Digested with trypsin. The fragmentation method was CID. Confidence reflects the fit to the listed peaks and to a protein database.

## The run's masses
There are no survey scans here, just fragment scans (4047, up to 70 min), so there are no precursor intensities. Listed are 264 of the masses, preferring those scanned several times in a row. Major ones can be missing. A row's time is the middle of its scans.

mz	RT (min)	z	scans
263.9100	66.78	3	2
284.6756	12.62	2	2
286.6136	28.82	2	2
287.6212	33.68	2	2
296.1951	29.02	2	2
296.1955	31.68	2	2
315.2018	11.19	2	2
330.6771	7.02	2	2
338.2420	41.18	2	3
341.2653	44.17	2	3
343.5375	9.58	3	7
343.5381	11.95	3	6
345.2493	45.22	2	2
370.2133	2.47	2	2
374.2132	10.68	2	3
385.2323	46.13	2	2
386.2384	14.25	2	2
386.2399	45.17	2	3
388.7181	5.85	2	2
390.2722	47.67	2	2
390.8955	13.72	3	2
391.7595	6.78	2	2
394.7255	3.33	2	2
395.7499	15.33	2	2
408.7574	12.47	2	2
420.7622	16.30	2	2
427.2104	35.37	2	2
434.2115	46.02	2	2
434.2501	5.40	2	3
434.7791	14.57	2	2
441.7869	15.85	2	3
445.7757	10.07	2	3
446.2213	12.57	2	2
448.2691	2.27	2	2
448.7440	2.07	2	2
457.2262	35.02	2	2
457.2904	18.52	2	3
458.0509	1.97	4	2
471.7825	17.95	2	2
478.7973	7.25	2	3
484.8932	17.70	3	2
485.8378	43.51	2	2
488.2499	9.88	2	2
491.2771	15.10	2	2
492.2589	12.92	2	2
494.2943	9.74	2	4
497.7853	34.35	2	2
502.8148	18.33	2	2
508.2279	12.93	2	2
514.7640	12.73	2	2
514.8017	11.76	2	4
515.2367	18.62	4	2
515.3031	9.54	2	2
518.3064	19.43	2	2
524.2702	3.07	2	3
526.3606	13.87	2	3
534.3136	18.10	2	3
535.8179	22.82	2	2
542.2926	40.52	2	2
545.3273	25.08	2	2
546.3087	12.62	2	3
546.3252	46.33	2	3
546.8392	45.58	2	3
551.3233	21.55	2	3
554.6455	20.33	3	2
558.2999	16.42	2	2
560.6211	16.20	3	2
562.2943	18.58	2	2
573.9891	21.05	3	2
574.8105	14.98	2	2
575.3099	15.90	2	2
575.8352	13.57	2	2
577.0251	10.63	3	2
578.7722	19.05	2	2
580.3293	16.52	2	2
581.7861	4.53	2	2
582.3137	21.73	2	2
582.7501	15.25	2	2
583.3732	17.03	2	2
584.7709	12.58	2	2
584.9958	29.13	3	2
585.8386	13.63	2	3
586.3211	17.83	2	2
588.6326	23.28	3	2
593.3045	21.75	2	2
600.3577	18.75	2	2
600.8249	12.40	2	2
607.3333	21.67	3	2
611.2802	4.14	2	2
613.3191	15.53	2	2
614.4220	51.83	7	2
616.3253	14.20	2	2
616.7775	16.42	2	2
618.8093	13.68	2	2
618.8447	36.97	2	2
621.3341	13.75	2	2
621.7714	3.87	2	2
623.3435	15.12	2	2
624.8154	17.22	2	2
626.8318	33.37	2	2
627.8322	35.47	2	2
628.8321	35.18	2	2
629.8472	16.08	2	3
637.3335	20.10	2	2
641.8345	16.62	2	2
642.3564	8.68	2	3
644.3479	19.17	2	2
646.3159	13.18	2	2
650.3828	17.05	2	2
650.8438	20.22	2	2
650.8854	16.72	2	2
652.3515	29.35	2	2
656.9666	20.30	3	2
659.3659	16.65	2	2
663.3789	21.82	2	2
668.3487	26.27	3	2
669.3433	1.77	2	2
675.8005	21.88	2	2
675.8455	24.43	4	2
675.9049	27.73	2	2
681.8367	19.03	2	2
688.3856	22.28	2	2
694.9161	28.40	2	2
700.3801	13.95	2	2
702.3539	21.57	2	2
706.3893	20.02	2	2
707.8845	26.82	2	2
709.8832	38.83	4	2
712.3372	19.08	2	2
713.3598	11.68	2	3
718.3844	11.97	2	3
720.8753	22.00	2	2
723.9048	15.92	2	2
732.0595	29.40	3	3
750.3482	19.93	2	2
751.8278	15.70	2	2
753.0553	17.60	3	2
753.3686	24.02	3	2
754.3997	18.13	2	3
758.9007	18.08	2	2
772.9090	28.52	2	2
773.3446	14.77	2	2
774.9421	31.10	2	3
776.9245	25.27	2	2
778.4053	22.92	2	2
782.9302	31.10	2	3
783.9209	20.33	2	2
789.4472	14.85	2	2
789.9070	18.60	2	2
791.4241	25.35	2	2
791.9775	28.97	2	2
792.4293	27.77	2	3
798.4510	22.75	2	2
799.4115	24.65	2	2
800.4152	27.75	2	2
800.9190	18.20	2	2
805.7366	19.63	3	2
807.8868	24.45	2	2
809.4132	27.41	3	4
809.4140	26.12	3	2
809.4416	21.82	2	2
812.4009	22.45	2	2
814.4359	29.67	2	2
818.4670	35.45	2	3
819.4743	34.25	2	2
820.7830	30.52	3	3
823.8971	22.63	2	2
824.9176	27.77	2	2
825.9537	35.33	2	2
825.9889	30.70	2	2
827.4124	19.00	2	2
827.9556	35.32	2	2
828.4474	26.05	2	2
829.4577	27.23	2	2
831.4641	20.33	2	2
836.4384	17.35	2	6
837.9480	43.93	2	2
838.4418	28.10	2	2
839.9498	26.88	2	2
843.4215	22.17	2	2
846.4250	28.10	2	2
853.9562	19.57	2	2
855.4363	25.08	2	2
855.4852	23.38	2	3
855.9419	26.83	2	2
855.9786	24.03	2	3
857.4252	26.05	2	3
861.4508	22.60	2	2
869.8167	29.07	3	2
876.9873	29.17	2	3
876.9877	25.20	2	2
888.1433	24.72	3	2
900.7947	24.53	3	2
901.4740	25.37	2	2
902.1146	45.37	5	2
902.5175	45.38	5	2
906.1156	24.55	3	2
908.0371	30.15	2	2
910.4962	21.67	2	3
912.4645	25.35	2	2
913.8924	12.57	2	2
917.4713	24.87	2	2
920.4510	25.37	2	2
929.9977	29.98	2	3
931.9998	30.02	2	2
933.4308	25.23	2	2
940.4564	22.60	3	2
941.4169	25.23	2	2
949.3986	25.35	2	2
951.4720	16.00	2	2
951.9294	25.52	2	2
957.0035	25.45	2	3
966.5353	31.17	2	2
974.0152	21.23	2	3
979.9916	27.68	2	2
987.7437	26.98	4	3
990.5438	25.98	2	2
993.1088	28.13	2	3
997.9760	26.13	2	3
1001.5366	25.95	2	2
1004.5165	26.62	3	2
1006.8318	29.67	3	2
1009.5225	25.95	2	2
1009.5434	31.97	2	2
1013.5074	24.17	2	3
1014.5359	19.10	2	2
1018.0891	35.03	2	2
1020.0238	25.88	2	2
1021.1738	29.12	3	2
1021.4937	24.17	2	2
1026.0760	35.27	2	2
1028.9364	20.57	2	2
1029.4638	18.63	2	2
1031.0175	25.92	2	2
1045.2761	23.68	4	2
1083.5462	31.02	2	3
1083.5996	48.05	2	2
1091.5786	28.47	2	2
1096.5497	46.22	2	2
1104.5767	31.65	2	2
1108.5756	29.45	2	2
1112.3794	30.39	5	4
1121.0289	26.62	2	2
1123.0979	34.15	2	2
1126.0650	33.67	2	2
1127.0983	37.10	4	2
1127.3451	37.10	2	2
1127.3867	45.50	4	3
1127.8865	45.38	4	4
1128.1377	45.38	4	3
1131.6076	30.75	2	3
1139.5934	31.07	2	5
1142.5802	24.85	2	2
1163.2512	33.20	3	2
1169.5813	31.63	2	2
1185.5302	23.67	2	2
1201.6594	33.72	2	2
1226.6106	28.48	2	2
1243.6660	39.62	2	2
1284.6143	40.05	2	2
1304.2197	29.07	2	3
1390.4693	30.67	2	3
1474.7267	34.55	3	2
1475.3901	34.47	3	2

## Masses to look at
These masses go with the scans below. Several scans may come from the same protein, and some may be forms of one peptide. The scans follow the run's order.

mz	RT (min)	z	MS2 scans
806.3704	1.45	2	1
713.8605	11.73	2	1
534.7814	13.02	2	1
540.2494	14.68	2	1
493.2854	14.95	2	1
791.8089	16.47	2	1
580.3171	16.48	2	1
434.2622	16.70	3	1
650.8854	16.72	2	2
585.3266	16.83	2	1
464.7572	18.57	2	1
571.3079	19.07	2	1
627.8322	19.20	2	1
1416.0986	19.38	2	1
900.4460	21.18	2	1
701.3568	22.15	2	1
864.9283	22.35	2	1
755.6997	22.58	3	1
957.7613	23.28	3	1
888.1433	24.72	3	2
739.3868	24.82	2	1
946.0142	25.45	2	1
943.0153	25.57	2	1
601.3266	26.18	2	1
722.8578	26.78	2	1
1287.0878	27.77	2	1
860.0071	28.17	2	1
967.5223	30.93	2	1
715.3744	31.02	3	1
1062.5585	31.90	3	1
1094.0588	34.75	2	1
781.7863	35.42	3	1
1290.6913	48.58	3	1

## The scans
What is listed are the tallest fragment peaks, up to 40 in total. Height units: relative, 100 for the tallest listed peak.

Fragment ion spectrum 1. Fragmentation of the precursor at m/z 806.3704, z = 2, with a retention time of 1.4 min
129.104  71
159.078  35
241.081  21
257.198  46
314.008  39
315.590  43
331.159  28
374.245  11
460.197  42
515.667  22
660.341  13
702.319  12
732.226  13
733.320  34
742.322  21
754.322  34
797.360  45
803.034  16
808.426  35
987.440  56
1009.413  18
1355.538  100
Ion assignments: 374.245 -> y3 +QVK | 754.322 -> y6 +END(na) | 1355.538 -> y11 | 742.322 -> y12++ +K | 257.198 -> b2 +KK | 987.440 -> b8 | 733.320 -> b12++ | 797.360 -> prec-H2O++
Candidate sequences:
#1 KKPMDEEENDQVK and a sodium ion in place of a proton (+21.982 Da), position not fixed by the fragments [probable, 90%]

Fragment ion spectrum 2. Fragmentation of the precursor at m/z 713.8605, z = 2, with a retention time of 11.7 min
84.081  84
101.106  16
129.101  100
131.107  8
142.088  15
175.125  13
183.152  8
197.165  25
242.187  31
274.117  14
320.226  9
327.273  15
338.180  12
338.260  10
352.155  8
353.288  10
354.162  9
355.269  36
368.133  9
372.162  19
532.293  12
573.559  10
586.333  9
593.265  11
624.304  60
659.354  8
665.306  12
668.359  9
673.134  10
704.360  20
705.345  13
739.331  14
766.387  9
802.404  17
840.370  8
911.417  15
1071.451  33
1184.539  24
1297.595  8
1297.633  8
Ion assignments: 1071.451 -> y9 | 1184.539 -> y10 +L | 1297.595 -> y11 +I | 242.187 -> b2 +KI | 355.269 -> b3 +L | 129.101 -> y1-H2O | 101.106 -> a1 | 327.273 -> a3 | 704.360 -> prec-H2O++ | 84.081 -> imm. K-NH3
Candidate sequences:
#1 KILQTC(cam)YDDAAK via the M+1 peak [unlikely, 25%]

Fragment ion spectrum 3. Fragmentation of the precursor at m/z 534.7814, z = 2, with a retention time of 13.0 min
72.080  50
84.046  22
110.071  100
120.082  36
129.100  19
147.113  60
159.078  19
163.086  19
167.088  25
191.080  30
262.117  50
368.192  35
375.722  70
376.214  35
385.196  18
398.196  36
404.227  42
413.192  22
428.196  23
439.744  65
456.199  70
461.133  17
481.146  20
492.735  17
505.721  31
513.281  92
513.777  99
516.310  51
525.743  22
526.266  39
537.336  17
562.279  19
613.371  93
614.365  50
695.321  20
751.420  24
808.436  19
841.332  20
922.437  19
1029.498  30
Ion assignments: none made
Candidate sequences: none found

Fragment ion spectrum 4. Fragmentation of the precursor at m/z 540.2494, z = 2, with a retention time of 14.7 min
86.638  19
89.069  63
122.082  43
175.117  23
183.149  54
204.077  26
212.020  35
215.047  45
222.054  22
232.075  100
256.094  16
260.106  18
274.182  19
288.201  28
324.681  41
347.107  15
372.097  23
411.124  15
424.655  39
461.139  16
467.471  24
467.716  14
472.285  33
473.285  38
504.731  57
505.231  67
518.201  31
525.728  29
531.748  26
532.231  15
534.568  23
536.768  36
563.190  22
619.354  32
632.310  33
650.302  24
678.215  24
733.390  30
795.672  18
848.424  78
Ion assignments: 175.117 -> y1 +R | 288.201 -> y2 +I | 472.285 -> y4 +SP | 619.354 -> y5 +F | 733.390 -> y6 +N | 848.424 -> y7 +D | 504.731 -> y8++ +C(cam) | 232.075 -> b2 +AC(cam) | 347.107 -> b3 +D | 461.139 -> b4 +N | 678.215 -> b6-NH3 | 204.077 -> a2 | 531.748 -> prec-NH3++ | 505.231 -> y8++ isotope
Candidate sequences:
#1 AC(cam)DNFSPIR [confident, 99%]

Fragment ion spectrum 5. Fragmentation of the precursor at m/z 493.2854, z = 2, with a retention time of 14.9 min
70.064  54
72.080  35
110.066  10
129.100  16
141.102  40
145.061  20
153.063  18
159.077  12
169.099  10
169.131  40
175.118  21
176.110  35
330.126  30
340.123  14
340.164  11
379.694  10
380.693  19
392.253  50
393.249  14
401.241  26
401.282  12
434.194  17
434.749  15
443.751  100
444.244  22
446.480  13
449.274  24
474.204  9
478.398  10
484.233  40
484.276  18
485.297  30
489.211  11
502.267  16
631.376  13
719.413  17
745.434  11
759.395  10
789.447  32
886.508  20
Ion assignments: 175.118 -> y1 +R | 401.282 -> y3 +IL | 631.376 -> y5 +ET | 789.447 -> y7 +AS | 886.508 -> y8 +P | 443.751 -> y8++ | 484.233 -> b5 | 434.749 -> y8-H2O++ | 169.131 -> a2 | 484.276 -> prec-H2O++ | 159.077 -> AS internal | 70.064 -> imm. P | 72.080 -> imm. V
Candidate sequences:
#1 VPASETILR [confident, 99%]

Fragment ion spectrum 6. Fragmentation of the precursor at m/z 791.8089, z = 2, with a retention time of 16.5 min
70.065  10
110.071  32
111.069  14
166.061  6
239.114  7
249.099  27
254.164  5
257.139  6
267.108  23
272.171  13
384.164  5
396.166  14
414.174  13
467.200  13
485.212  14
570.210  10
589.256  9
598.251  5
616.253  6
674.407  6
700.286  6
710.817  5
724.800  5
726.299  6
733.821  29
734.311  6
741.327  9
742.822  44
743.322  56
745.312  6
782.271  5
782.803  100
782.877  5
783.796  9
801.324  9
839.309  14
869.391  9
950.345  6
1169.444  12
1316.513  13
Ion assignments: 272.171 -> y2 +PR | 570.210 -> y4 +S(ph)M | 839.309 -> y7 +GPD | 1169.444 -> y10 +AMQ | 1316.513 -> y11 +F | 267.108 -> b2 +EH | 414.174 -> b3 +F | 485.212 -> b4 +A | 616.253 -> b5 +M | 741.327 -> y7-H3PO4 | 869.391 -> y8-H3PO4 | 950.345 -> y8-NH3 | 249.099 -> b2-H2O | 396.166 -> b3-H2O | 467.200 -> b4-H2O | 726.299 -> b6-H2O | 239.114 -> a2 | 742.822 -> prec-H3PO4++ | 782.803 -> prec-H2O++ | 70.065 -> imm. P | 110.071 -> imm. H | 743.322 -> prec-H3PO4++ isotope
Candidate sequences:
#1 EHFAMQGPDS(ph)MPR [probable, 95%]

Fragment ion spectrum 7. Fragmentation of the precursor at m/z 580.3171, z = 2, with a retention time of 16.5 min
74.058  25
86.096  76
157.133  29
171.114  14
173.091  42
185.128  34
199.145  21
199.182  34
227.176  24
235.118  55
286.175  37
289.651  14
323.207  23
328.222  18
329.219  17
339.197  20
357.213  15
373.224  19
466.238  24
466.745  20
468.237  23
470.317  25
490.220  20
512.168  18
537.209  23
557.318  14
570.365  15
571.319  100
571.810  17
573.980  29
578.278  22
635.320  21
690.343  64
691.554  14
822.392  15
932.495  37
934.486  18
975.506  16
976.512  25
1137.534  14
Ion assignments: 490.220 -> y4 | 690.343 -> y6 +SL | 975.506 -> y9 +TAL | 185.128 -> b2 +LA | 286.175 -> b3 +T | 357.213 -> b4 +A | 339.197 -> b4-H2O | 157.133 -> a2 | 329.219 -> a4 | 571.319 -> prec-H2O++ | 571.810 -> prec-NH3++ | 173.091 -> AT internal | 86.096 -> imm. L/I
Candidate sequences:
#1 LATALSLNNN(deam)K [unlikely, 25%]
#2 LATALSLN(deam)NNK [unlikely, 25%]
#3 LATALSLNN(deam)NK [unlikely, 15%]

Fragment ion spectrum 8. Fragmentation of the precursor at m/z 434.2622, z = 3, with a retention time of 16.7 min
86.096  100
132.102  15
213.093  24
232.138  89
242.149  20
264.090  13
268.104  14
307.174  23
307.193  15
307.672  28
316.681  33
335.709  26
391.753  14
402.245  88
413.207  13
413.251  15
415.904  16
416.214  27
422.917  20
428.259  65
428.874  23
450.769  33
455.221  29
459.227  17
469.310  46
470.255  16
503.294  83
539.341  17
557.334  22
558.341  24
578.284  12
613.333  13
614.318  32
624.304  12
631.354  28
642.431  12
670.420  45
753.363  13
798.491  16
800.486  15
Ion assignments: 232.138 -> y2 +GR | 402.245 -> y4 +GI | 503.294 -> y5 +T | 631.354 -> y6 +Q | 557.334 -> b5 | 670.420 -> b6 +L | 798.491 -> b7 +Q | 613.333 -> y6-H2O | 614.318 -> y6-NH3 | 307.174 -> y6-H2O++ | 307.672 -> y6-NH3++ | 642.431 -> a6 | 428.259 -> prec-H2O+++ | 242.149 -> LQ internal | 416.214 -> SSLQ internal | 86.096 -> imm. L/I
Candidate sequences:
#1 RLISSLQTGIGR [probable, 90%]

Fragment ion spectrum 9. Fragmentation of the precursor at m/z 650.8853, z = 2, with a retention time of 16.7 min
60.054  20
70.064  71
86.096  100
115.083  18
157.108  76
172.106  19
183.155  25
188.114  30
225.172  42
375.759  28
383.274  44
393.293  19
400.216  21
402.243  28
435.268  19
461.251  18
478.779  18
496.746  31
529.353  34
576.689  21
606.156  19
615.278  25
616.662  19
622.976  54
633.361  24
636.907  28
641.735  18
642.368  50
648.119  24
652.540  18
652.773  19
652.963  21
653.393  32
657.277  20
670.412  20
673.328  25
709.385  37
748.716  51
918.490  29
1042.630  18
Ion assignments: 402.243 -> y4 | 918.490 -> y9 | 383.274 -> b3 +RLI | 670.412 -> b6 +SSL | 478.779 -> b9++ +QTG | 157.108 -> y1-H2O | 653.393 -> b6-NH3 | 642.368 -> prec-NH3++ | 400.216 -> LQTG internal | 86.096 -> imm. L/I
Candidate sequences:
#1 RLISSLQTGIGR [probable, 90%]

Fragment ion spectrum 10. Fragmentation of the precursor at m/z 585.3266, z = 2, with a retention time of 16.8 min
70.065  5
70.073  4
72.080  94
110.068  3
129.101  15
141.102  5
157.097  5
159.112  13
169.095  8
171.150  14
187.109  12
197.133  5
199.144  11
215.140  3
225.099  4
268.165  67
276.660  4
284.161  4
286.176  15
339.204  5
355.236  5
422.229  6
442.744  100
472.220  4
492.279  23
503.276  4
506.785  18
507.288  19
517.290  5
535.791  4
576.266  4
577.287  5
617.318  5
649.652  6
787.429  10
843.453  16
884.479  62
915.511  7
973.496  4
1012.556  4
Ion assignments: none made
Candidate sequences: no peptide assigned

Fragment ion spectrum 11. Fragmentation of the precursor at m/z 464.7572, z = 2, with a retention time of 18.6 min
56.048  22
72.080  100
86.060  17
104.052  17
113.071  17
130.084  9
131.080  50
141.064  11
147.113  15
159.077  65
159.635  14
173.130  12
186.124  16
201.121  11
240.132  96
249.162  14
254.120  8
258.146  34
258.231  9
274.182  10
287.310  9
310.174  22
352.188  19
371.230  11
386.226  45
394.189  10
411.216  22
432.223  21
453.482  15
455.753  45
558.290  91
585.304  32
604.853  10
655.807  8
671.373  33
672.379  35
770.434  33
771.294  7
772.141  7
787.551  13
Ion assignments: 147.113 -> y1 +K | 310.174 -> y2 +Y | 411.216 -> y3 +T | 558.290 -> y4 +F | 671.373 -> y5 +L | 770.434 -> y6 +V | 159.077 -> b2 +GT | 258.146 -> b3 +V | 371.230 -> b4 +L | 130.084 -> y1-NH3 | 141.064 -> b2-H2O | 240.132 -> b3-H2O | 131.080 -> a2 | 455.753 -> prec-H2O++ | 173.130 -> TV-CO internal | 201.121 -> TV internal | 72.080 -> imm. V
Candidate sequences:
#1 GTVLFTYK [confident, 99%]

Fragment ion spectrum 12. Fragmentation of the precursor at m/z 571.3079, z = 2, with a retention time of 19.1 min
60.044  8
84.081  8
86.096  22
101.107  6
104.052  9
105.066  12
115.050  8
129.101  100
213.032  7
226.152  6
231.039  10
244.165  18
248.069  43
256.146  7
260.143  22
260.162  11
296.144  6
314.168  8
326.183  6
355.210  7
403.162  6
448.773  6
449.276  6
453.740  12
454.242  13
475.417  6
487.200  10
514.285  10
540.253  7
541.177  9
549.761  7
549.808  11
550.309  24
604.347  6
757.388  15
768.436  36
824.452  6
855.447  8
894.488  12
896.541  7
Ion assignments: 244.165 -> y2 +PK | 768.436 -> y6 | 896.541 -> y7 +K | 448.773 -> y7++ | 514.285 -> y8++ +M | 115.050 -> b1 +(carb)-A | 129.101 -> y1-H2O | 226.152 -> y2-H2O | 84.081 -> imm. K-NH3 | 86.096 -> imm. L/I | 101.107 -> imm. K | 104.052 -> imm. M | 449.276 -> y7++ isotope
Candidate sequences:
#1 (carb)-AMKPWIQPK [probable, 85%]
Protein: Alpha-S2-casein (CSN1S2, P02663, Bos taurus), a common contaminant

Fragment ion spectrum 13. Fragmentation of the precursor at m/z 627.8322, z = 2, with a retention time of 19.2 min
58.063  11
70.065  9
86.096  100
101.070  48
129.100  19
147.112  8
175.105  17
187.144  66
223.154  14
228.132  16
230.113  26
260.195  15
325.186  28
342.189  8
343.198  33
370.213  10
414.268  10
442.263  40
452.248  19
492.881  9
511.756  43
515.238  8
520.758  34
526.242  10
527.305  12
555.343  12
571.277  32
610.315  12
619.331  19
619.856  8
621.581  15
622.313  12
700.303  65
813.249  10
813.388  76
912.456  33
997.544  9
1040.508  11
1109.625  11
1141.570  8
Ion assignments: 526.242 -> y4 | 700.303 -> y6 +SS | 813.388 -> y7 +I | 912.456 -> y8 +V | 1040.508 -> y9 +Q | 520.758 -> y9++ | 1141.570 -> y10 +T | 571.277 -> y10++ | 343.198 -> b3 +ITQ | 442.263 -> b4 +V | 555.343 -> b5 +I | 511.756 -> y9-H2O++ | 325.186 -> b3-H2O | 187.144 -> a2 | 414.268 -> a4 | 228.132 -> QV internal | 230.113 -> TQ internal | 86.096 -> imm. L/I | 101.070 -> imm. Q
Candidate sequences:
#1 ITQVISSCFTR [probable, 90%]

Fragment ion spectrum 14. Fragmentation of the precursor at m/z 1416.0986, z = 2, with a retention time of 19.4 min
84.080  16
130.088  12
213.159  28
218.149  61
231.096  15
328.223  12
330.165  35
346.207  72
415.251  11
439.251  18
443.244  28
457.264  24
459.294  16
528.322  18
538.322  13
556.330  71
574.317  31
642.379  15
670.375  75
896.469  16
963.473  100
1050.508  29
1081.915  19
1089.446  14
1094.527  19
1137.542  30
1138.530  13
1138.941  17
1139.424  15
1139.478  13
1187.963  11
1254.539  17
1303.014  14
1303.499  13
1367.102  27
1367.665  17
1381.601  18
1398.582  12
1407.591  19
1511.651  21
Ion assignments: 218.149 -> y2 +AK | 346.207 -> y3 +Q | 459.294 -> y4 +I | 574.317 -> y5 +D | 963.473 -> y8 +PYE | 1050.508 -> y9 +S | 1137.542 -> y10 +S | 1381.601 -> y12 +DE | 1187.963 -> y20++ | 1303.014 -> y22++ +TE | 328.223 -> b3 +IIT | 457.264 -> b4 +E | 556.330 -> b5 +V | 670.375 -> b6 +N | 896.469 -> b8 +PE | 130.088 -> y1-NH3 | 1089.446 -> y19-H3PO4++ | 439.251 -> b4-H2O | 538.322 -> b5-H2O | 1094.527 -> b10-H3PO4 | 642.379 -> a6 | 1367.102 -> prec-H3PO4++ | 1407.591 -> prec-NH3++ | 231.096 -> TE internal | 330.165 -> TEV internal | 84.080 -> imm. K-NH3
Candidate sequences:
#1 IITEVNPES(ph)EEEDESSPYEDIQAK [probable, 95%]

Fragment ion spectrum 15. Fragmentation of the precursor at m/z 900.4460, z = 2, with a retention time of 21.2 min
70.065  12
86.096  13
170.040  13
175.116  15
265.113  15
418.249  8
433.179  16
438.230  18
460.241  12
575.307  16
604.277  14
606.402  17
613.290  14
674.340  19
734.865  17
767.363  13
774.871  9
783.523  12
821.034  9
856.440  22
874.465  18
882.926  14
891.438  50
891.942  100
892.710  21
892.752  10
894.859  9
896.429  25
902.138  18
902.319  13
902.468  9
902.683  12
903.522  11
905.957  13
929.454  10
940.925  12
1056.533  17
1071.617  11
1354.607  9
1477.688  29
Ion assignments: none made
Candidate sequences: unknown

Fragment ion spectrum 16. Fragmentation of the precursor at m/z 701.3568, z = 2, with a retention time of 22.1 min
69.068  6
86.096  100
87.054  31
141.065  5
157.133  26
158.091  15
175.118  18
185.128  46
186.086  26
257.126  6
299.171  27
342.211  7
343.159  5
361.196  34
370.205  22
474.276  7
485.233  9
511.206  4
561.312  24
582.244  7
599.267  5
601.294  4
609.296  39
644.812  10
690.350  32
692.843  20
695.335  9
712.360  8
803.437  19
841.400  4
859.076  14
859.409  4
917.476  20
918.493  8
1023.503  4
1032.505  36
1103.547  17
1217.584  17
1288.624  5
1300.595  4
Ion assignments: 175.118 -> y1 +R | 361.196 -> y2 +W | 474.276 -> y3 +I | 561.312 -> y4 +S | 690.350 -> y5 +E | 803.437 -> y6 +L | 917.476 -> y7 +N | 1032.505 -> y8 +D | 1103.547 -> y9 +A | 1217.584 -> y10 +N | 609.296 -> y10++ | 1288.624 -> y11 +A | 644.812 -> y11++ | 185.128 -> b2 +IA | 299.171 -> b3 +N | 370.205 -> b4 +A | 485.233 -> b5 +D | 599.267 -> b6 +N | 712.360 -> b7 +L | 841.400 -> b8 +E | 158.091 -> y1-NH3 | 582.244 -> b6-NH3 | 695.335 -> b7-NH3 | 1023.503 -> b10-H2O | 157.133 -> a2 | 342.211 -> a4 | 692.843 -> prec-NH3++ | 186.086 -> AN internal | 343.159 -> DNL internal | 86.096 -> imm. L/I | 87.054 -> imm. N
Candidate sequences:
#1 IANADNLESIWR [confident, 99%]

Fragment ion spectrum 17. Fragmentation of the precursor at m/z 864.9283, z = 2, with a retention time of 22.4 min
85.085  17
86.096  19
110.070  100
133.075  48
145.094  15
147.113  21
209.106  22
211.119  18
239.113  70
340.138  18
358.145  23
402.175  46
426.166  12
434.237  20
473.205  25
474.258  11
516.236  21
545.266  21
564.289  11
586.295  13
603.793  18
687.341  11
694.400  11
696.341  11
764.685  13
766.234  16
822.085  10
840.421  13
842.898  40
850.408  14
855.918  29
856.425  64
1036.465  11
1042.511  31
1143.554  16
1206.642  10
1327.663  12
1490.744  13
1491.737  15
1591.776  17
Ion assignments: 147.113 -> y1 +K | 1042.511 -> y9 | 1143.554 -> y10 +T | 1327.663 -> y12 +AI | 1490.744 -> y13 +Y | 1591.776 -> y14 +T | 239.113 -> b2 +HT | 402.175 -> b3 +Y | 473.205 -> b4 +A | 586.295 -> b5 +I | 687.341 -> b6 +T | 850.408 -> b7 +Y | 1036.465 -> b9 +AD | 211.119 -> a2 | 855.918 -> prec-H2O++ | 856.425 -> prec-NH3++ | 86.096 -> imm. L/I | 110.070 -> imm. H | 1491.737 -> y13 isotope
Candidate sequences:
#1 HTYAITYADLTANFK [confident, 99%]

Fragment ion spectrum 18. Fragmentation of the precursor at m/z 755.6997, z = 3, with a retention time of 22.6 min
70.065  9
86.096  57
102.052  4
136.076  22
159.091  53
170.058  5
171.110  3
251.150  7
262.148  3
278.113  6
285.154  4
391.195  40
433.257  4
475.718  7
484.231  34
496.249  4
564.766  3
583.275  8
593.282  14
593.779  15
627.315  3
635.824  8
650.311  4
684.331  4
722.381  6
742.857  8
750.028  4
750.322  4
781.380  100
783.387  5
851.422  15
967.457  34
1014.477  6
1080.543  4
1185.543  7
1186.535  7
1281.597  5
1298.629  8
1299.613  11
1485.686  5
Ion assignments: 262.148 -> y2 +SR | 496.249 -> y4 +SF | 583.275 -> y5 +S | 684.331 -> y6 +T | 781.380 -> y7 +P | 391.195 -> y7++ | 967.457 -> y8 +W | 484.231 -> y8++ | 1080.543 -> y9 +I | 251.150 -> b2 +IH | 722.381 -> b7 | 851.422 -> b8 +E | 1014.477 -> b9 +Y | 564.766 -> b10++ +N | 1185.543 -> b11 +G | 593.282 -> b11++ | 1298.629 -> b12 +I | 742.857 -> b13++ +W | 475.718 -> y8-NH3++ | 433.257 -> b4-H2O | 1281.597 -> b12-NH3 | 750.028 -> prec-NH3+++ | 171.110 -> GI internal | 278.113 -> YN internal | 285.154 -> NGI internal | 70.065 -> imm. P | 86.096 -> imm. L/I | 136.076 -> imm. Y | 159.091 -> imm. W | 593.779 -> b11++ isotope
Candidate sequences:
#1 IHSIEAAEYNGIWPTSSFSR [confident, 99%]

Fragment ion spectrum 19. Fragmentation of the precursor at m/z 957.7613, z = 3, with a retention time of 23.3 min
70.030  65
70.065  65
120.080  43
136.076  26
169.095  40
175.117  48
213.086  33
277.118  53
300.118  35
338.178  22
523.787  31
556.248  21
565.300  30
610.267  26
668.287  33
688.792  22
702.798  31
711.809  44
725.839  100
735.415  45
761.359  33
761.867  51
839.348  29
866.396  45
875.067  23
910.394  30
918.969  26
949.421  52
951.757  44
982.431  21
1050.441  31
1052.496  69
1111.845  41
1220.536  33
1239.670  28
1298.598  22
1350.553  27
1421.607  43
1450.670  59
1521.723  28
Ion assignments: 175.117 -> y1 +R | 338.178 -> y2 +Y | 565.300 -> y4 +NI | 735.415 -> y6 +GL | 1052.496 -> y9 +SDD | 1450.670 -> y13 | 725.839 -> y13++ | 1521.723 -> y14 +A | 761.359 -> y14++ | 277.118 -> b2 +FE | 610.267 -> b11++ | 1350.553 -> b12 +M | 1421.607 -> b13 +A | 910.394 -> b17++ | 702.798 -> b13-NH3++ | 951.757 -> prec-H2O+++ | 169.095 -> AP internal | 213.086 -> PD internal | 300.118 -> PDS internal | 70.065 -> imm. P | 120.080 -> imm. F | 136.076 -> imm. Y | 761.867 -> y14++ isotope
Candidate sequences:
#1 FEYSN(deam)GHVGNLMAPDSVSDDGLNIYR [likely, 70%]
#2 FEYSNGHVGN(deam)LMAPDSVSDDGLNIYR [unlikely, 5%]

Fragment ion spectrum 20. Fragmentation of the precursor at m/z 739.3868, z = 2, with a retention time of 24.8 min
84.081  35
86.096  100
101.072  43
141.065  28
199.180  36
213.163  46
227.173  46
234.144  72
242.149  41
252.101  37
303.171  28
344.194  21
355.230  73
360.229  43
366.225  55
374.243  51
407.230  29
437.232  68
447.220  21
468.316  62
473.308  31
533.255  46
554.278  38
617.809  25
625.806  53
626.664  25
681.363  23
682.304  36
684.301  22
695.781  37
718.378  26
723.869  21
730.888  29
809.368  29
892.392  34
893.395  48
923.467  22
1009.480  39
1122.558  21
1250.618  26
Ion assignments: 234.144 -> y2 +SK | 533.255 -> y5 +SPD | 809.368 -> y7 +EF | 1009.480 -> y9 +SL | 1122.558 -> y10 +L | 1250.618 -> y11 +Q | 625.806 -> y11++ | 227.173 -> b2 +LL | 355.230 -> b3 +Q | 468.316 -> b4 +L | 199.180 -> a2 | 84.081 -> imm. K-NH3 | 86.096 -> imm. L/I | 101.072 -> imm. Q
Candidate sequences:
#1 LLQLSLEFSPDSK via the M+1 peak [probable, 90%]
Protein: Lipid-binding serum glycoprotein N-terminal domain-containing protein (LOC111769984, A0A9L0SGN5)

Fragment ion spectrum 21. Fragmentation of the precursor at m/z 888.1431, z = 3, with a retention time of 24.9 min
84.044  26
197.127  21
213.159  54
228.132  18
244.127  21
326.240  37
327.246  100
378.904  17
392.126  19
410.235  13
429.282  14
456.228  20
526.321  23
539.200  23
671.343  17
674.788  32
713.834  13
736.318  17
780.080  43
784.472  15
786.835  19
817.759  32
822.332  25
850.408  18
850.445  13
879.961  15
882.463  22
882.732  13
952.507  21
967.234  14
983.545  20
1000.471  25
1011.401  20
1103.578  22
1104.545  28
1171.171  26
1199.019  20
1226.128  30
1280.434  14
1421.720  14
Ion assignments: 1103.578 -> y20++ | 213.159 -> b2 +IV | 326.240 -> b3 +L | 983.545 -> y9-H2O | 882.463 -> prec-NH3+++ | 84.044 -> imm. E-H2O
Candidate sequences:
#1 IVLMPVHTDADIDKIQLEIQAGSR [possible, 60%]

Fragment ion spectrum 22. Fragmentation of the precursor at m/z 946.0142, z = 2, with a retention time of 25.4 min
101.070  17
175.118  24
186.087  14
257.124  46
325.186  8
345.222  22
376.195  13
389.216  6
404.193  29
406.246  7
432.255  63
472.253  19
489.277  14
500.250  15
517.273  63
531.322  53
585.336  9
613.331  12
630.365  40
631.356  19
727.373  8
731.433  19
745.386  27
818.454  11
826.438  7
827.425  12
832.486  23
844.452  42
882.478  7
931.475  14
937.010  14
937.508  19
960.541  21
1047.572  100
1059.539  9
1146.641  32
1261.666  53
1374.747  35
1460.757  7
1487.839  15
Ion assignments: 175.118 -> y1 +R | 345.222 -> y3 +GI | 432.255 -> y4 +S | 531.322 -> y5 +V | 731.433 -> y7 +TV | 832.486 -> y8 +T | 960.541 -> y9 +Q | 1047.572 -> y10 +S | 1146.641 -> y11 +V | 1374.747 -> y13 +LD | 1487.839 -> y14 +L | 257.124 -> b3 +AGQ | 404.193 -> b4 +F | 517.273 -> b5 +L | 630.365 -> b6 +L | 745.386 -> b7 +D | 844.452 -> b8 +V | 931.475 -> b9 +S | 1059.539 -> b10 +Q | 500.250 -> b5-NH3 | 613.331 -> b6-NH3 | 727.373 -> b7-H2O | 826.438 -> b8-H2O | 827.425 -> b8-NH3 | 101.070 -> a2 | 376.195 -> a4 | 489.277 -> a5 | 937.010 -> prec-H2O++ | 937.508 -> prec-NH3++ | 186.087 -> GQ internal | 389.216 -> QFL internal
Candidate sequences:
#1 AGQFLLDVSQTTVVSGIR [confident, 99%]

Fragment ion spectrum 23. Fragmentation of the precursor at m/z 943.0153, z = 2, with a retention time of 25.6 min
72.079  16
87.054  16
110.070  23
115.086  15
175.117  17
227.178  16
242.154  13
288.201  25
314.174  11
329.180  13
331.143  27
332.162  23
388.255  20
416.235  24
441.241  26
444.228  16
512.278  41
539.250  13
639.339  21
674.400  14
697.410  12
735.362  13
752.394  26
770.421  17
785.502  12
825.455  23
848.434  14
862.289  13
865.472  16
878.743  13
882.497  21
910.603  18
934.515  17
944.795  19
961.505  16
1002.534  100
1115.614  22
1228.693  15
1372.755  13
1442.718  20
Ion assignments: 388.255 -> y3 +LQK | 961.505 -> y8 | 825.455 -> b7 | 865.472 -> y15-H2O++ | 934.515 -> prec-NH3++ | 72.079 -> imm. V | 87.054 -> imm. N | 110.070 -> imm. H
Candidate sequences:
#1 HIVSQFIVATNTWLQK [possible, 60%]

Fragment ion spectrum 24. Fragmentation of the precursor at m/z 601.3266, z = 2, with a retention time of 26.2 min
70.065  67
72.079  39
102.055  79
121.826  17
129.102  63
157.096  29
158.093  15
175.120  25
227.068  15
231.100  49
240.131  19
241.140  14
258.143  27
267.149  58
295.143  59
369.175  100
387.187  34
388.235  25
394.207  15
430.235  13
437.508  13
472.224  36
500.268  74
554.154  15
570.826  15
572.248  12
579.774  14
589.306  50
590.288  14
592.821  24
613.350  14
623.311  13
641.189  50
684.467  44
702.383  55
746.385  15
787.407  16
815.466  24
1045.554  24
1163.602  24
Ion assignments: 175.120 -> y1 +R | 589.306 -> y5 | 702.383 -> y6 +L | 815.466 -> y7 +L | 1045.554 -> y9 +TE | 157.096 -> b1 +(carb)-L | 258.143 -> b2 +T | 387.187 -> b3 +E | 500.268 -> b4 +L | 613.350 -> b5 +L | 158.093 -> y1-NH3 | 240.131 -> b2-H2O | 369.175 -> b3-H2O | 129.102 -> a1 | 592.821 -> prec-NH3++ | 72.079 -> imm. V | 102.055 -> imm. E
Candidate sequences:
#1 (carb)-LTELLNSNVR [probable, 90%]

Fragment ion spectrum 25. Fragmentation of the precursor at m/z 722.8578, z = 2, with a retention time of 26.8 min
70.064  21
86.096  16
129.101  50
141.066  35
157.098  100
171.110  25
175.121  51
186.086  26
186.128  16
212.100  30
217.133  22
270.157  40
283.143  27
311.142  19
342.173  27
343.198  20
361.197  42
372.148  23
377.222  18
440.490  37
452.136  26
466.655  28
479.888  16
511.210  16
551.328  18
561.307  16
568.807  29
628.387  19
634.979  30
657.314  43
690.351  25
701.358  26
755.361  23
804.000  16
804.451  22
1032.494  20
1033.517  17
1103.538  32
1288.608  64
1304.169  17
Relative to scan 16, this peptide measures about 43.00 Da heavier. Shared peaks include scan 16's y1, y2, y4, y5, y8, y9 and y11. Moved by the same mass: scan 16's b3 to 342.173, b7 to 755.361.
Ion assignments: 175.121 -> y1 +R | 361.197 -> y2 +W | 561.307 -> y4 +SI | 690.351 -> y5 +E | 1032.494 -> y8 +DNL | 1103.538 -> y9 +A | 1288.608 -> y11 +AN | 157.098 -> b1 +(carb)-I | 342.173 -> b3 +AN | 755.361 -> b7 | 511.210 -> b5-NH3 | 129.101 -> a1 | 186.086 -> AN internal | 372.148 -> ANAD internal | 86.096 -> imm. L/I
Candidate sequences:
#1 (carb)-IANADNLESIWR [probable, 90%]

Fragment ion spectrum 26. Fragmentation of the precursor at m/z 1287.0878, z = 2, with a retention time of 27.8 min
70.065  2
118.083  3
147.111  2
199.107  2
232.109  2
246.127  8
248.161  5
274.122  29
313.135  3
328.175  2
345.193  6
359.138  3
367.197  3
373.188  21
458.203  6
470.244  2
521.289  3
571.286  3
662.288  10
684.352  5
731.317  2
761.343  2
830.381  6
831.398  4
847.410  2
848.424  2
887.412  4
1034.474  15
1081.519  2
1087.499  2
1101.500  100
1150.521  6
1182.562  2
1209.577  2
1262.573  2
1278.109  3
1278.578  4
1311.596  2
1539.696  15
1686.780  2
Ion assignments: 147.111 -> y1 +K | 248.161 -> y2 +T | 521.289 -> y5 +SSV | 684.352 -> y6 +Y | 847.410 -> y7 +Y | 1081.519 -> y9 +SF | 1182.562 -> y10 +T | 1311.596 -> y11 +E | 1539.696 -> y13 +PM | 1686.780 -> y14 +F | 1150.521 -> y20++ | 274.122 -> b2 +C(cam)I | 373.188 -> b3 +V | 470.244 -> b4 +P | 571.286 -> b5 +T | 731.317 -> b6 +C(cam) | 830.381 -> b7 +V | 887.412 -> b8 +G | 1034.474 -> b9 +F | 1262.573 -> b11 +PM | 761.343 -> y13-H2O++ | 246.127 -> a2 | 345.193 -> a3 | 1278.109 -> prec-H2O++ | 1278.578 -> prec-NH3++ | 199.107 -> PT internal | 359.138 -> PTC(cam) internal | 458.203 -> VPTC(cam) internal | 662.288 -> PTC(cam)VGF internal | 70.065 -> imm. P
Candidate sequences:
#1 C(cam)IVPTC(cam)VGFPMETSFYYSSVTK [confident, 99%]

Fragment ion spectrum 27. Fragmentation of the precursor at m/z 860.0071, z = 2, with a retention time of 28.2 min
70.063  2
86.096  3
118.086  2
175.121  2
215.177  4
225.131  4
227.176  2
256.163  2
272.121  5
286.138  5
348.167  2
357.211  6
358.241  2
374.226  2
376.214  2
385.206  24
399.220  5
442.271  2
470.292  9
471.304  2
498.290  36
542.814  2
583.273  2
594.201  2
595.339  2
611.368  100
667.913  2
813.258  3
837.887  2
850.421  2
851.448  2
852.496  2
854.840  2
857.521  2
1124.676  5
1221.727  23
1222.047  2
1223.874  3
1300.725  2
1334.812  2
Ion assignments: none made
Candidate sequences: not identified

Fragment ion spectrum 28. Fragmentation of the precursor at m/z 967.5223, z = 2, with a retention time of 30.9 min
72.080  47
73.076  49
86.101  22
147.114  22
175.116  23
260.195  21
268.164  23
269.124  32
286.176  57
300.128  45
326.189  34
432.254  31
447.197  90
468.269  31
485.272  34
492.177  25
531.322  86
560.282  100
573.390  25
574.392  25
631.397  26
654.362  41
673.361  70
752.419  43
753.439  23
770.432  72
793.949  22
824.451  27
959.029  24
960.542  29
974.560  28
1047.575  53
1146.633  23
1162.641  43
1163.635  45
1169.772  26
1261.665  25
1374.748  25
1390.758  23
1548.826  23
Compared with scan 22, this peptide measures about 43.02 Da heavier. The peaks in common include scan 22's y1, y4, y5, y9, y10, y11 and y13. Moved by the same mass: that scan's b4 to 447.197, b5 to 560.282.
Ion assignments: 175.116 -> y1 +R | 432.254 -> y4 +SGI | 531.322 -> y5 +V | 960.542 -> y9 | 1047.575 -> y10 +S | 1146.633 -> y11 +V | 1261.665 -> y12 +D | 1374.748 -> y13 +L | 300.128 -> b3 +(carb)-AGQ | 447.197 -> b4 +F | 560.282 -> b5 +L | 673.361 -> b6 +L | 268.164 -> VVS-H2O internal | 286.176 -> VVS internal | 72.080 -> imm. V
Candidate sequences:
#1 (carb)-AGQFLLDVSQTTVVSGIR [probable, 90%]

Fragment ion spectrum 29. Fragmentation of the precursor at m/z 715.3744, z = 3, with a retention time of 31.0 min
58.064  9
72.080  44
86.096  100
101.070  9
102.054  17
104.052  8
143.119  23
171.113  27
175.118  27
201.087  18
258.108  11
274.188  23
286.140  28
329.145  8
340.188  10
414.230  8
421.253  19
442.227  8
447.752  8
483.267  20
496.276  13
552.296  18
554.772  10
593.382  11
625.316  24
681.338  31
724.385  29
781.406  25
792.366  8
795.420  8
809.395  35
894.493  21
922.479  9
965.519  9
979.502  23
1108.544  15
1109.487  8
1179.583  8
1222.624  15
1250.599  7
Ion assignments: 175.118 -> y1 +R | 274.188 -> y2 +V | 421.253 -> y3 +F | 552.296 -> y4 +M | 681.338 -> y5 +E | 809.395 -> y6 +Q | 922.479 -> y7 +L | 979.502 -> y8 +G | 1108.544 -> y9 +E | 554.772 -> y9++ | 1179.583 -> y10 +A | 1250.599 -> y11 +A | 171.113 -> b2 +VA | 286.140 -> b3 +D | 496.276 -> b5 +PI | 625.316 -> b6 +E | 724.385 -> b7 +V | 781.406 -> b8 +G | 894.493 -> b9 +I | 965.519 -> b10 +A | 1222.624 -> b13 +AEG | 792.366 -> y6-NH3 | 143.119 -> a2 | 201.087 -> AE internal | 258.108 -> QE internal | 329.145 -> AAEG internal | 340.188 -> PIE internal | 72.080 -> imm. V | 86.096 -> imm. L/I | 101.070 -> imm. Q | 102.054 -> imm. E | 104.052 -> imm. M
Candidate sequences:
#1 VADPIEVGIAAEGLQEMFVR [confident, 99%]

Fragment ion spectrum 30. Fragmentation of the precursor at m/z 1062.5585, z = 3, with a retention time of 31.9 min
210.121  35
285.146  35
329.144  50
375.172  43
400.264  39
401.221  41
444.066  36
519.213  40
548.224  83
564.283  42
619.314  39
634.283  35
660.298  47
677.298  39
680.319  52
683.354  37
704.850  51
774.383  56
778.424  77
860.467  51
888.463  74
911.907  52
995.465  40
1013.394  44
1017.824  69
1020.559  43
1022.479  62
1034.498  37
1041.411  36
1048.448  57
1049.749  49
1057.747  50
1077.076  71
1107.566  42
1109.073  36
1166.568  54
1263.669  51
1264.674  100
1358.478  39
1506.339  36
Ion assignments: 619.314 -> y5 | 1034.498 -> y9 | 1107.566 -> y20++ | 1263.669 -> y23++ +IAK | 660.298 -> b6
Candidate sequences:
#1 SMQAELIAKPSVAVEFVTHLGINMPEFAR [possible, 60%]

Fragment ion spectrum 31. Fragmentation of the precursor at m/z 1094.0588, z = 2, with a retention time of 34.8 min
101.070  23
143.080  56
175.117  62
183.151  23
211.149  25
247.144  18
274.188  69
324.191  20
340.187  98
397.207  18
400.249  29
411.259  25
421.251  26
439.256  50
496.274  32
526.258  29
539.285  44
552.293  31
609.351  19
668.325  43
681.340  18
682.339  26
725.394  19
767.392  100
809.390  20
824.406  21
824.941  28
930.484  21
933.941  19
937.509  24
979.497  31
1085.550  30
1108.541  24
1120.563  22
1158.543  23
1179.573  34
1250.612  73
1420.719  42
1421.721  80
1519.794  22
Against scan 29, this peptide measures about 43.00 Da heavier. Shared peaks include that scan's y3, y4, y5, y6, y8, y9, y10 and y11. Shifted by that mass: scan 29's b5 to 539.285, b6 to 668.325, b7 to 767.392, b8 to 824.406, b9 to 937.509.
Ion assignments: 175.117 -> y1 +R | 274.188 -> y2 +V | 421.251 -> y3 +F | 552.293 -> y4 +M | 681.340 -> y5 +E | 809.390 -> y6 +Q | 979.497 -> y8 +GL | 1108.541 -> y9 +E | 1179.573 -> y10 +A | 1250.612 -> y11 +A | 682.339 -> y12++ +I | 1420.719 -> y13 +G | 1519.794 -> y14 +V | 143.080 -> b1 +(carb)-V | 539.285 -> b5 | 668.325 -> b6 +E | 767.392 -> b7 +V | 824.406 -> b8 +G | 937.509 -> b9 +I | 1085.550 -> prec-NH3++ | 247.144 -> FV internal | 340.187 -> PIE internal | 397.207 -> ADPI internal | 439.256 -> PIEV internal | 496.274 -> PIEVG internal | 101.070 -> imm. Q
Candidate sequences:
#1 (carb)-VADPIEVGIAAEGLQEMFVR [probable, 85%]

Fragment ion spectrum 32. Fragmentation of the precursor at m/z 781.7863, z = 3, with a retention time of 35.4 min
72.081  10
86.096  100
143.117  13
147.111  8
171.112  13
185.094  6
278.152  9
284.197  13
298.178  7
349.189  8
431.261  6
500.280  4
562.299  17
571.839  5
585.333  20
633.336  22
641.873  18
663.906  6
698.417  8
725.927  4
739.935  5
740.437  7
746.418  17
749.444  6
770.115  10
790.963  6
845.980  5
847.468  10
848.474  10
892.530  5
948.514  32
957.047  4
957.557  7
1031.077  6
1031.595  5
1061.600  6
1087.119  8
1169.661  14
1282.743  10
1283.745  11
Ion assignments: 147.111 -> y1 +K | 278.152 -> y2 +M | 349.189 -> y3 +A | 562.299 -> y5 +NV | 633.336 -> y6 +A | 746.418 -> y7 +I | 847.468 -> y8 +T | 948.514 -> y9 +T | 1061.600 -> y10 +I | 892.530 -> y17++ | 957.047 -> y18++ +E | 1087.119 -> y20++ +IF | 171.112 -> b2 +AV | 284.197 -> b3 +I | 431.261 -> b4 +F | 1169.661 -> b11 | 585.333 -> b11++ | 1282.743 -> b12 +L | 641.873 -> b12++ | 698.417 -> b13++ +I | 739.935 -> b14-H2O++ | 740.437 -> b14-NH3++ | 143.117 -> a2 | 72.081 -> imm. V | 86.096 -> imm. L/I | 848.474 -> y8 isotope | 1283.745 -> b12 isotope
Candidate sequences:
#1 AVIFETRPALALITTIANVAMK [confident, 99%]

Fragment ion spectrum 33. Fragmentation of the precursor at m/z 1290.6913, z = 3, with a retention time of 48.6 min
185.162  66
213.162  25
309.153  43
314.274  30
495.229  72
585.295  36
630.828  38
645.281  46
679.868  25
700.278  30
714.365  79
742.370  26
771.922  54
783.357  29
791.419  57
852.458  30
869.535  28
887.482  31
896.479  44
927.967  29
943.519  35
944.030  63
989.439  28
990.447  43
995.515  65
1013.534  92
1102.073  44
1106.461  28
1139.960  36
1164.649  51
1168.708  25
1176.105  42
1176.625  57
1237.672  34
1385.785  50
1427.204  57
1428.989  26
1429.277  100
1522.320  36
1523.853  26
Ion assignments: none made
Candidate sequences: no confident match

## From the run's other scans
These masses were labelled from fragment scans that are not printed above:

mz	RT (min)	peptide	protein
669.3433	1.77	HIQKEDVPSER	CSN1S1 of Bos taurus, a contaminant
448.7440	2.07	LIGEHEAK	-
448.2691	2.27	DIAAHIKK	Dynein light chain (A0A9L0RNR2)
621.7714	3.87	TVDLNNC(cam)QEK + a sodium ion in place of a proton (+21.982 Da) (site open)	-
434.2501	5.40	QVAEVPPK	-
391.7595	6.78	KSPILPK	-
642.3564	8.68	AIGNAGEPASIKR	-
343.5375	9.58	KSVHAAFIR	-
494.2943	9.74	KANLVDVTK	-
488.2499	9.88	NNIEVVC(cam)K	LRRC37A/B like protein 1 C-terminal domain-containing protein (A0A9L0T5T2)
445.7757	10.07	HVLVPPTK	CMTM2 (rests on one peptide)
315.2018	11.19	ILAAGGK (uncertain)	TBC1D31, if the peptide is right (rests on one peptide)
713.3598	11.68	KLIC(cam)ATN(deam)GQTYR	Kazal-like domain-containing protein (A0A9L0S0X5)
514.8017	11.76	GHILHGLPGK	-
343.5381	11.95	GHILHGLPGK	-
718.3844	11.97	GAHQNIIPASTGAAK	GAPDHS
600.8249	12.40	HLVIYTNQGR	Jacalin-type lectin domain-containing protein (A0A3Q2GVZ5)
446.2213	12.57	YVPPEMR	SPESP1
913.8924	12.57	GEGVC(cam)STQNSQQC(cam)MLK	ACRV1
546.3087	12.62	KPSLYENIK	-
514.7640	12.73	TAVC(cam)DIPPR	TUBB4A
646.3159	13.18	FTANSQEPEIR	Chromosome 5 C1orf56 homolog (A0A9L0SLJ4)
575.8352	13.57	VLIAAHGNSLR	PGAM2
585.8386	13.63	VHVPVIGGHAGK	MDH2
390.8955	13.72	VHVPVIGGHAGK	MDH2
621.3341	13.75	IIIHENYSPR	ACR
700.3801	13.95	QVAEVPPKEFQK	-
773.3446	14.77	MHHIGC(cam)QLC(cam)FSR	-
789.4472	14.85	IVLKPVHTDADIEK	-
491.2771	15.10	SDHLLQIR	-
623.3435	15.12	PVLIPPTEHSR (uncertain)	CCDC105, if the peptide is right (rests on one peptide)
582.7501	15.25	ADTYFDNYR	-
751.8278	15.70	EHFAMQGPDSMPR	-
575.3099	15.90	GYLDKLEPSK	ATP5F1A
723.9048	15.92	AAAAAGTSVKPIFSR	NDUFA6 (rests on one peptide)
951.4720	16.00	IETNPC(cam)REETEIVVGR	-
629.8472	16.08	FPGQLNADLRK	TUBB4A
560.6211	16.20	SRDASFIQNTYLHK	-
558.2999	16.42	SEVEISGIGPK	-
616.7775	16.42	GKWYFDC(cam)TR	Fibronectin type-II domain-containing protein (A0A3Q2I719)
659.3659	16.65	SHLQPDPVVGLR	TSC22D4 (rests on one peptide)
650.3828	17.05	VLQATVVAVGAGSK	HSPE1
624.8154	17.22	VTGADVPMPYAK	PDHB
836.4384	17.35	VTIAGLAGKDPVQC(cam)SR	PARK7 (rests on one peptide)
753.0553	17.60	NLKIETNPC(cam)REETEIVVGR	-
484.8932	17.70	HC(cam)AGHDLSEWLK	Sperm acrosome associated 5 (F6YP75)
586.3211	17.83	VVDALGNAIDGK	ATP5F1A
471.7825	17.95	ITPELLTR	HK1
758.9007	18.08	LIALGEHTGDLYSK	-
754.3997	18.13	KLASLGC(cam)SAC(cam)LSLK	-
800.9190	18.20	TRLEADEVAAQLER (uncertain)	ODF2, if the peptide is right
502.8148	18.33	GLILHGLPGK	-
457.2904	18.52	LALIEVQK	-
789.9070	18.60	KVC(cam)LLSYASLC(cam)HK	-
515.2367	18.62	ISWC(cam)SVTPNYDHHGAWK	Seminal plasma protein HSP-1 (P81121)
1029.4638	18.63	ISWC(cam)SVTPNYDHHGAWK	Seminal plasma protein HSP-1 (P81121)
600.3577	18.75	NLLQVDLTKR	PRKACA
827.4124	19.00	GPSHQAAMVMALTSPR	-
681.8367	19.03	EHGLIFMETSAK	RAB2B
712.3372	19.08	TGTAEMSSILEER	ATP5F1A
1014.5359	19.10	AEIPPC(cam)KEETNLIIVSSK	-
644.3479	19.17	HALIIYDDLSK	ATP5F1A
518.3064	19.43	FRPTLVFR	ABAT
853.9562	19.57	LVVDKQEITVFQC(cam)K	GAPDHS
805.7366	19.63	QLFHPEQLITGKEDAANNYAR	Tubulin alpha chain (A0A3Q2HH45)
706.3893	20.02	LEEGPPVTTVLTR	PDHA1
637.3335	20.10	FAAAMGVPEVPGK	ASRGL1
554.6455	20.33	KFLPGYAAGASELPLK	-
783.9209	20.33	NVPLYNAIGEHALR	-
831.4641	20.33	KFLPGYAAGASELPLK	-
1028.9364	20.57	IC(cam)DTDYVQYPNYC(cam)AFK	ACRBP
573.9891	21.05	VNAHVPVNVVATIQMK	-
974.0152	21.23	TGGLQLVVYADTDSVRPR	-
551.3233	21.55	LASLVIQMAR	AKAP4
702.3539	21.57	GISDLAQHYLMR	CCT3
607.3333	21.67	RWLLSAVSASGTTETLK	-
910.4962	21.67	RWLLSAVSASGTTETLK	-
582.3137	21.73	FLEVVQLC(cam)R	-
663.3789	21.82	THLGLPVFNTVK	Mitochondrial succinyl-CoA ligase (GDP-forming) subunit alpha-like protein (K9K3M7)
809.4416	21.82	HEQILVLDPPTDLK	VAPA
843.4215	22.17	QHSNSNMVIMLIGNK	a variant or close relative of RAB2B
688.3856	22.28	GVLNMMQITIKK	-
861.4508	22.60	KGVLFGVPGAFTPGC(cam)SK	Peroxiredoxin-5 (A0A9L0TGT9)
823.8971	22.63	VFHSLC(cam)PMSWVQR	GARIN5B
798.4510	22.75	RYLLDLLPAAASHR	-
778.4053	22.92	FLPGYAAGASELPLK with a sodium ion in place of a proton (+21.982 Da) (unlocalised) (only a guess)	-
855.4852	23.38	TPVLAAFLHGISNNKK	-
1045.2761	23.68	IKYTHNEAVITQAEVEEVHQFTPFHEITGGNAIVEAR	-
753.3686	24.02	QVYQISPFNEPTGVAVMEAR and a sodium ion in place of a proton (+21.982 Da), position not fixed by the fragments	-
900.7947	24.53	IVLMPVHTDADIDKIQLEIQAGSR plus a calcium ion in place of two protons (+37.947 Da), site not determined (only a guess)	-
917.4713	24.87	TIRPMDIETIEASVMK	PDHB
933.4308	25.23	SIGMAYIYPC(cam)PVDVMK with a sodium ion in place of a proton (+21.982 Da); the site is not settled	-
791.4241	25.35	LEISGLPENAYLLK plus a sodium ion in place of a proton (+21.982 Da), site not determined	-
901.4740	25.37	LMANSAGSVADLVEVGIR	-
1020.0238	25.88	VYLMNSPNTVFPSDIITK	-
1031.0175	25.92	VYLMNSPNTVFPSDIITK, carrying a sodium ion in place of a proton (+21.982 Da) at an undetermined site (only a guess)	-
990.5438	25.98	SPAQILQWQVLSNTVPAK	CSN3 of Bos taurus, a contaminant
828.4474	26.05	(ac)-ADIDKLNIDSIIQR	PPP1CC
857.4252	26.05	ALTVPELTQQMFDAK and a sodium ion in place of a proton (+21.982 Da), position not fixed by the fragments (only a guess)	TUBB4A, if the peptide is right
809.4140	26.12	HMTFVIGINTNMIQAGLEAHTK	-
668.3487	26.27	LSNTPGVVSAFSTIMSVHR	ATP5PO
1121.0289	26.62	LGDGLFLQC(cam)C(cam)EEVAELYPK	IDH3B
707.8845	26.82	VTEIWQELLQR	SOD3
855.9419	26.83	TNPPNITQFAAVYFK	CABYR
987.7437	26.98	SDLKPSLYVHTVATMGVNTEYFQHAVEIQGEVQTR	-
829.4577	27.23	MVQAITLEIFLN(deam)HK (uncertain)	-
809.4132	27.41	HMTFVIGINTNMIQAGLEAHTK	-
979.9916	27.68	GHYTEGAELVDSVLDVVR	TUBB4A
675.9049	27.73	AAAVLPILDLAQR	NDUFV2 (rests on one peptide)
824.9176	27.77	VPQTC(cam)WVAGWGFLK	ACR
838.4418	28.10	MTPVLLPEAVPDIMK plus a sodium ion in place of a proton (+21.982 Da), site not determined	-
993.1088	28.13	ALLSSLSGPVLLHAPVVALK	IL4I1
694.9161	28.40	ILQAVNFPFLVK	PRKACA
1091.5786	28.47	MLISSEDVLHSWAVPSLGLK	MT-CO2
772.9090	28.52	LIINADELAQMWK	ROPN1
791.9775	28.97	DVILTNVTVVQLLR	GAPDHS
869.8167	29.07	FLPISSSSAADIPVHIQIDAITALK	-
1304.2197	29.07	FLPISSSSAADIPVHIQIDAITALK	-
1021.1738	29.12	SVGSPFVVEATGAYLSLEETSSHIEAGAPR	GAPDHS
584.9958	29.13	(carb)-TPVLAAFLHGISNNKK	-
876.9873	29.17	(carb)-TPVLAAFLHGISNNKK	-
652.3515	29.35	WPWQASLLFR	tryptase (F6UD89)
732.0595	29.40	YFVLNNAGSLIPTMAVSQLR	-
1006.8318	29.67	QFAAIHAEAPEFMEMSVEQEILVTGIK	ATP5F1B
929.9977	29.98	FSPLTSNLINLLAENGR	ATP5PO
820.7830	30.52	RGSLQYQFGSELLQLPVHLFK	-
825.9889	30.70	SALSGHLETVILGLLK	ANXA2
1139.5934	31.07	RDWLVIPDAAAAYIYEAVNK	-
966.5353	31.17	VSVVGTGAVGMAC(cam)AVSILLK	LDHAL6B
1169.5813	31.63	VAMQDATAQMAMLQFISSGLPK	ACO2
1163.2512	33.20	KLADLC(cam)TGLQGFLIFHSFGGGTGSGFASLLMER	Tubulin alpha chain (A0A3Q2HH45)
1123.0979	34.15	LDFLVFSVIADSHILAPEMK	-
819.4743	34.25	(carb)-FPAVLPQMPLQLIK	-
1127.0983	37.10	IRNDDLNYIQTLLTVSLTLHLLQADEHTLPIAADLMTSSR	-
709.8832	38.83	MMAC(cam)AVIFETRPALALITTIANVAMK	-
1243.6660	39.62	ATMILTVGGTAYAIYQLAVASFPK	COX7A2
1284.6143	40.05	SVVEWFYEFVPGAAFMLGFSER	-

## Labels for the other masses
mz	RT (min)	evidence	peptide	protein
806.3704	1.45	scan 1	KKPMDEEENDQVK + a sodium ion in place of a proton (+21.982 Da) (site open)	-
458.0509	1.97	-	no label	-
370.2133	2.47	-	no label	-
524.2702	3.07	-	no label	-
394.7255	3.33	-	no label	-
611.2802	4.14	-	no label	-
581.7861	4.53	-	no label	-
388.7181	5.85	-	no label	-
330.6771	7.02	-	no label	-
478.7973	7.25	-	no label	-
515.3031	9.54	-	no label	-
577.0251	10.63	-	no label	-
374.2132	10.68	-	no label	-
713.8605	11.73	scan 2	KILQTC(cam)YDDAAK via the M+1 peak (only a guess)	-
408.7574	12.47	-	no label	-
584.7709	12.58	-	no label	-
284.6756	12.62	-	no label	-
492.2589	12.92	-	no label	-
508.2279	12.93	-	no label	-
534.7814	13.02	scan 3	no label	-
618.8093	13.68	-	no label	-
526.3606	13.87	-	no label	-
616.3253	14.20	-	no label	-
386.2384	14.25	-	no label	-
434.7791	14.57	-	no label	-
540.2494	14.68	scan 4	AC(cam)DNFSPIR	-
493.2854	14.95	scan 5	VPASETILR	-
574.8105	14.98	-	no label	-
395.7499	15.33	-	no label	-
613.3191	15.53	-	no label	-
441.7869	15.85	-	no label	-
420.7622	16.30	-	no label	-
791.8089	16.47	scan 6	EHFAMQGPDS(ph)MPR	-
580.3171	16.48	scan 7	LATALSLNNN(deam)K (only a guess)	-
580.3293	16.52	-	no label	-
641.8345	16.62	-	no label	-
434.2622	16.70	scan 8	RLISSLQTGIGR	-
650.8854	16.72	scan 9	RLISSLQTGIGR	-
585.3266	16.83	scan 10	no label	-
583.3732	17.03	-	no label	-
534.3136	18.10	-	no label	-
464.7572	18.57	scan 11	GTVLFTYK	-
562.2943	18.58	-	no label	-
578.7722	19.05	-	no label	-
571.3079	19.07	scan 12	(carb)-AMKPWIQPK	CSN1S2 of Bos taurus, a contaminant
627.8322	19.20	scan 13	ITQVISSCFTR	-
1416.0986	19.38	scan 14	IITEVNPES(ph)EEEDESSPYEDIQAK	-
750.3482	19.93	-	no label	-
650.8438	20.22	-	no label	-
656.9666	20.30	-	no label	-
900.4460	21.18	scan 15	no label	-
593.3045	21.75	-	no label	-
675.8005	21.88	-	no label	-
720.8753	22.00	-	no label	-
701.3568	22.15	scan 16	IANADNLESIWR	-
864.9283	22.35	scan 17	HTYAITYADLTANFK	-
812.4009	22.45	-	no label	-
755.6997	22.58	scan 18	IHSIEAAEYNGIWPTSSFSR	-
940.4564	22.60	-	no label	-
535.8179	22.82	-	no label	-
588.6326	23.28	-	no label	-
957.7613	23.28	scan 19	FEYSN(deam)GHVGNLMAPDSVSDDGLNIYR (uncertain)	-
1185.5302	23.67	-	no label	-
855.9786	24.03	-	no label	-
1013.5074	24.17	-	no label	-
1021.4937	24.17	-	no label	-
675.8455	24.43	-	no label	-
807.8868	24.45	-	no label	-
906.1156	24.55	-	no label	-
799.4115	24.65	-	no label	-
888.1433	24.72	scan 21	IVLMPVHTDADIDKIQLEIQAGSR (uncertain)	-
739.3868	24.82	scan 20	LLQLSLEFSPDSK via the M+1 peak	Lipid-binding serum glycoprotein N-terminal domain-containing protein (A0A9L0SGN5)
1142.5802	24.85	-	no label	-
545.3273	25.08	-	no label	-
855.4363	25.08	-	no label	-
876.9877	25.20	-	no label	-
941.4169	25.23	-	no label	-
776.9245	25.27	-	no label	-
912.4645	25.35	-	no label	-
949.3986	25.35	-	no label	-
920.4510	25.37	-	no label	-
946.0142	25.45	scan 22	AGQFLLDVSQTTVVSGIR	-
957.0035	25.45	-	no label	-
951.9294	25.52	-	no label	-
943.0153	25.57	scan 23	HIVSQFIVATNTWLQK (uncertain)	-
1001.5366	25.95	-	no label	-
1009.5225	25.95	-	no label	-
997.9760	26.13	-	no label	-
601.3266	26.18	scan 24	(carb)-LTELLNSNVR	-
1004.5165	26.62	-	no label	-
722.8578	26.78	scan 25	(carb)-IANADNLESIWR	-
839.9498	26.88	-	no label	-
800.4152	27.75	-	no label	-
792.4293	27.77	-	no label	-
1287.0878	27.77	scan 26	C(cam)IVPTC(cam)VGFPMETSFYYSSVTK	-
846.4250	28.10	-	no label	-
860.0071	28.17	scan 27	no label	-
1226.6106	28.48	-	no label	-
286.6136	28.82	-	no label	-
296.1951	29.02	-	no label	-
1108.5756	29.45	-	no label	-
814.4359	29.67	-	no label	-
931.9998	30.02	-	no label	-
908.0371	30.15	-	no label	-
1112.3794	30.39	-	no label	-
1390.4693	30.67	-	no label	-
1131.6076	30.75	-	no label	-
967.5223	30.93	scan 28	(carb)-AGQFLLDVSQTTVVSGIR	-
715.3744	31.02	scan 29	VADPIEVGIAAEGLQEMFVR	-
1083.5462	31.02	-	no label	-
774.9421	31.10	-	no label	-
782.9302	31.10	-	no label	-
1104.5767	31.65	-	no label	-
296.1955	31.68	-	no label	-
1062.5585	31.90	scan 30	SMQAELIAKPSVAVEFVTHLGINMPEFAR (uncertain)	-
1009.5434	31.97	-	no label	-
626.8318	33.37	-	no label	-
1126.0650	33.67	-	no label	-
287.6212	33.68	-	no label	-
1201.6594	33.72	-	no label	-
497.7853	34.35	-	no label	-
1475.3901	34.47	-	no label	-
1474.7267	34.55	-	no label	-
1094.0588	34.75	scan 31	(carb)-VADPIEVGIAAEGLQEMFVR	-
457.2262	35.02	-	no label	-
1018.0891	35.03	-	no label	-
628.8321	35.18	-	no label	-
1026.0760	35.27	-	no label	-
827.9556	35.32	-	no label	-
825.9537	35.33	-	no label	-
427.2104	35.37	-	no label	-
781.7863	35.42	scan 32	AVIFETRPALALITTIANVAMK	-
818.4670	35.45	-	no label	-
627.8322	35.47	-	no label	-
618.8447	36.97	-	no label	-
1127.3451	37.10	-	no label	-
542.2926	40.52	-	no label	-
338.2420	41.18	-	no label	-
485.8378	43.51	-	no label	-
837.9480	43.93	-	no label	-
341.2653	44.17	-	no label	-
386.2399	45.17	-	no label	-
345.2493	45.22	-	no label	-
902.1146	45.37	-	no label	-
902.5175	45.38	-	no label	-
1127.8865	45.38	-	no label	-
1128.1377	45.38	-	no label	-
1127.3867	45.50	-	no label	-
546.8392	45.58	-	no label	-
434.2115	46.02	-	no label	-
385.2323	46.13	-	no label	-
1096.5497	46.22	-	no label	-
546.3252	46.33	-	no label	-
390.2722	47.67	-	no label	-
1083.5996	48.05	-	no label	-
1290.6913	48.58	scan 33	no label	-
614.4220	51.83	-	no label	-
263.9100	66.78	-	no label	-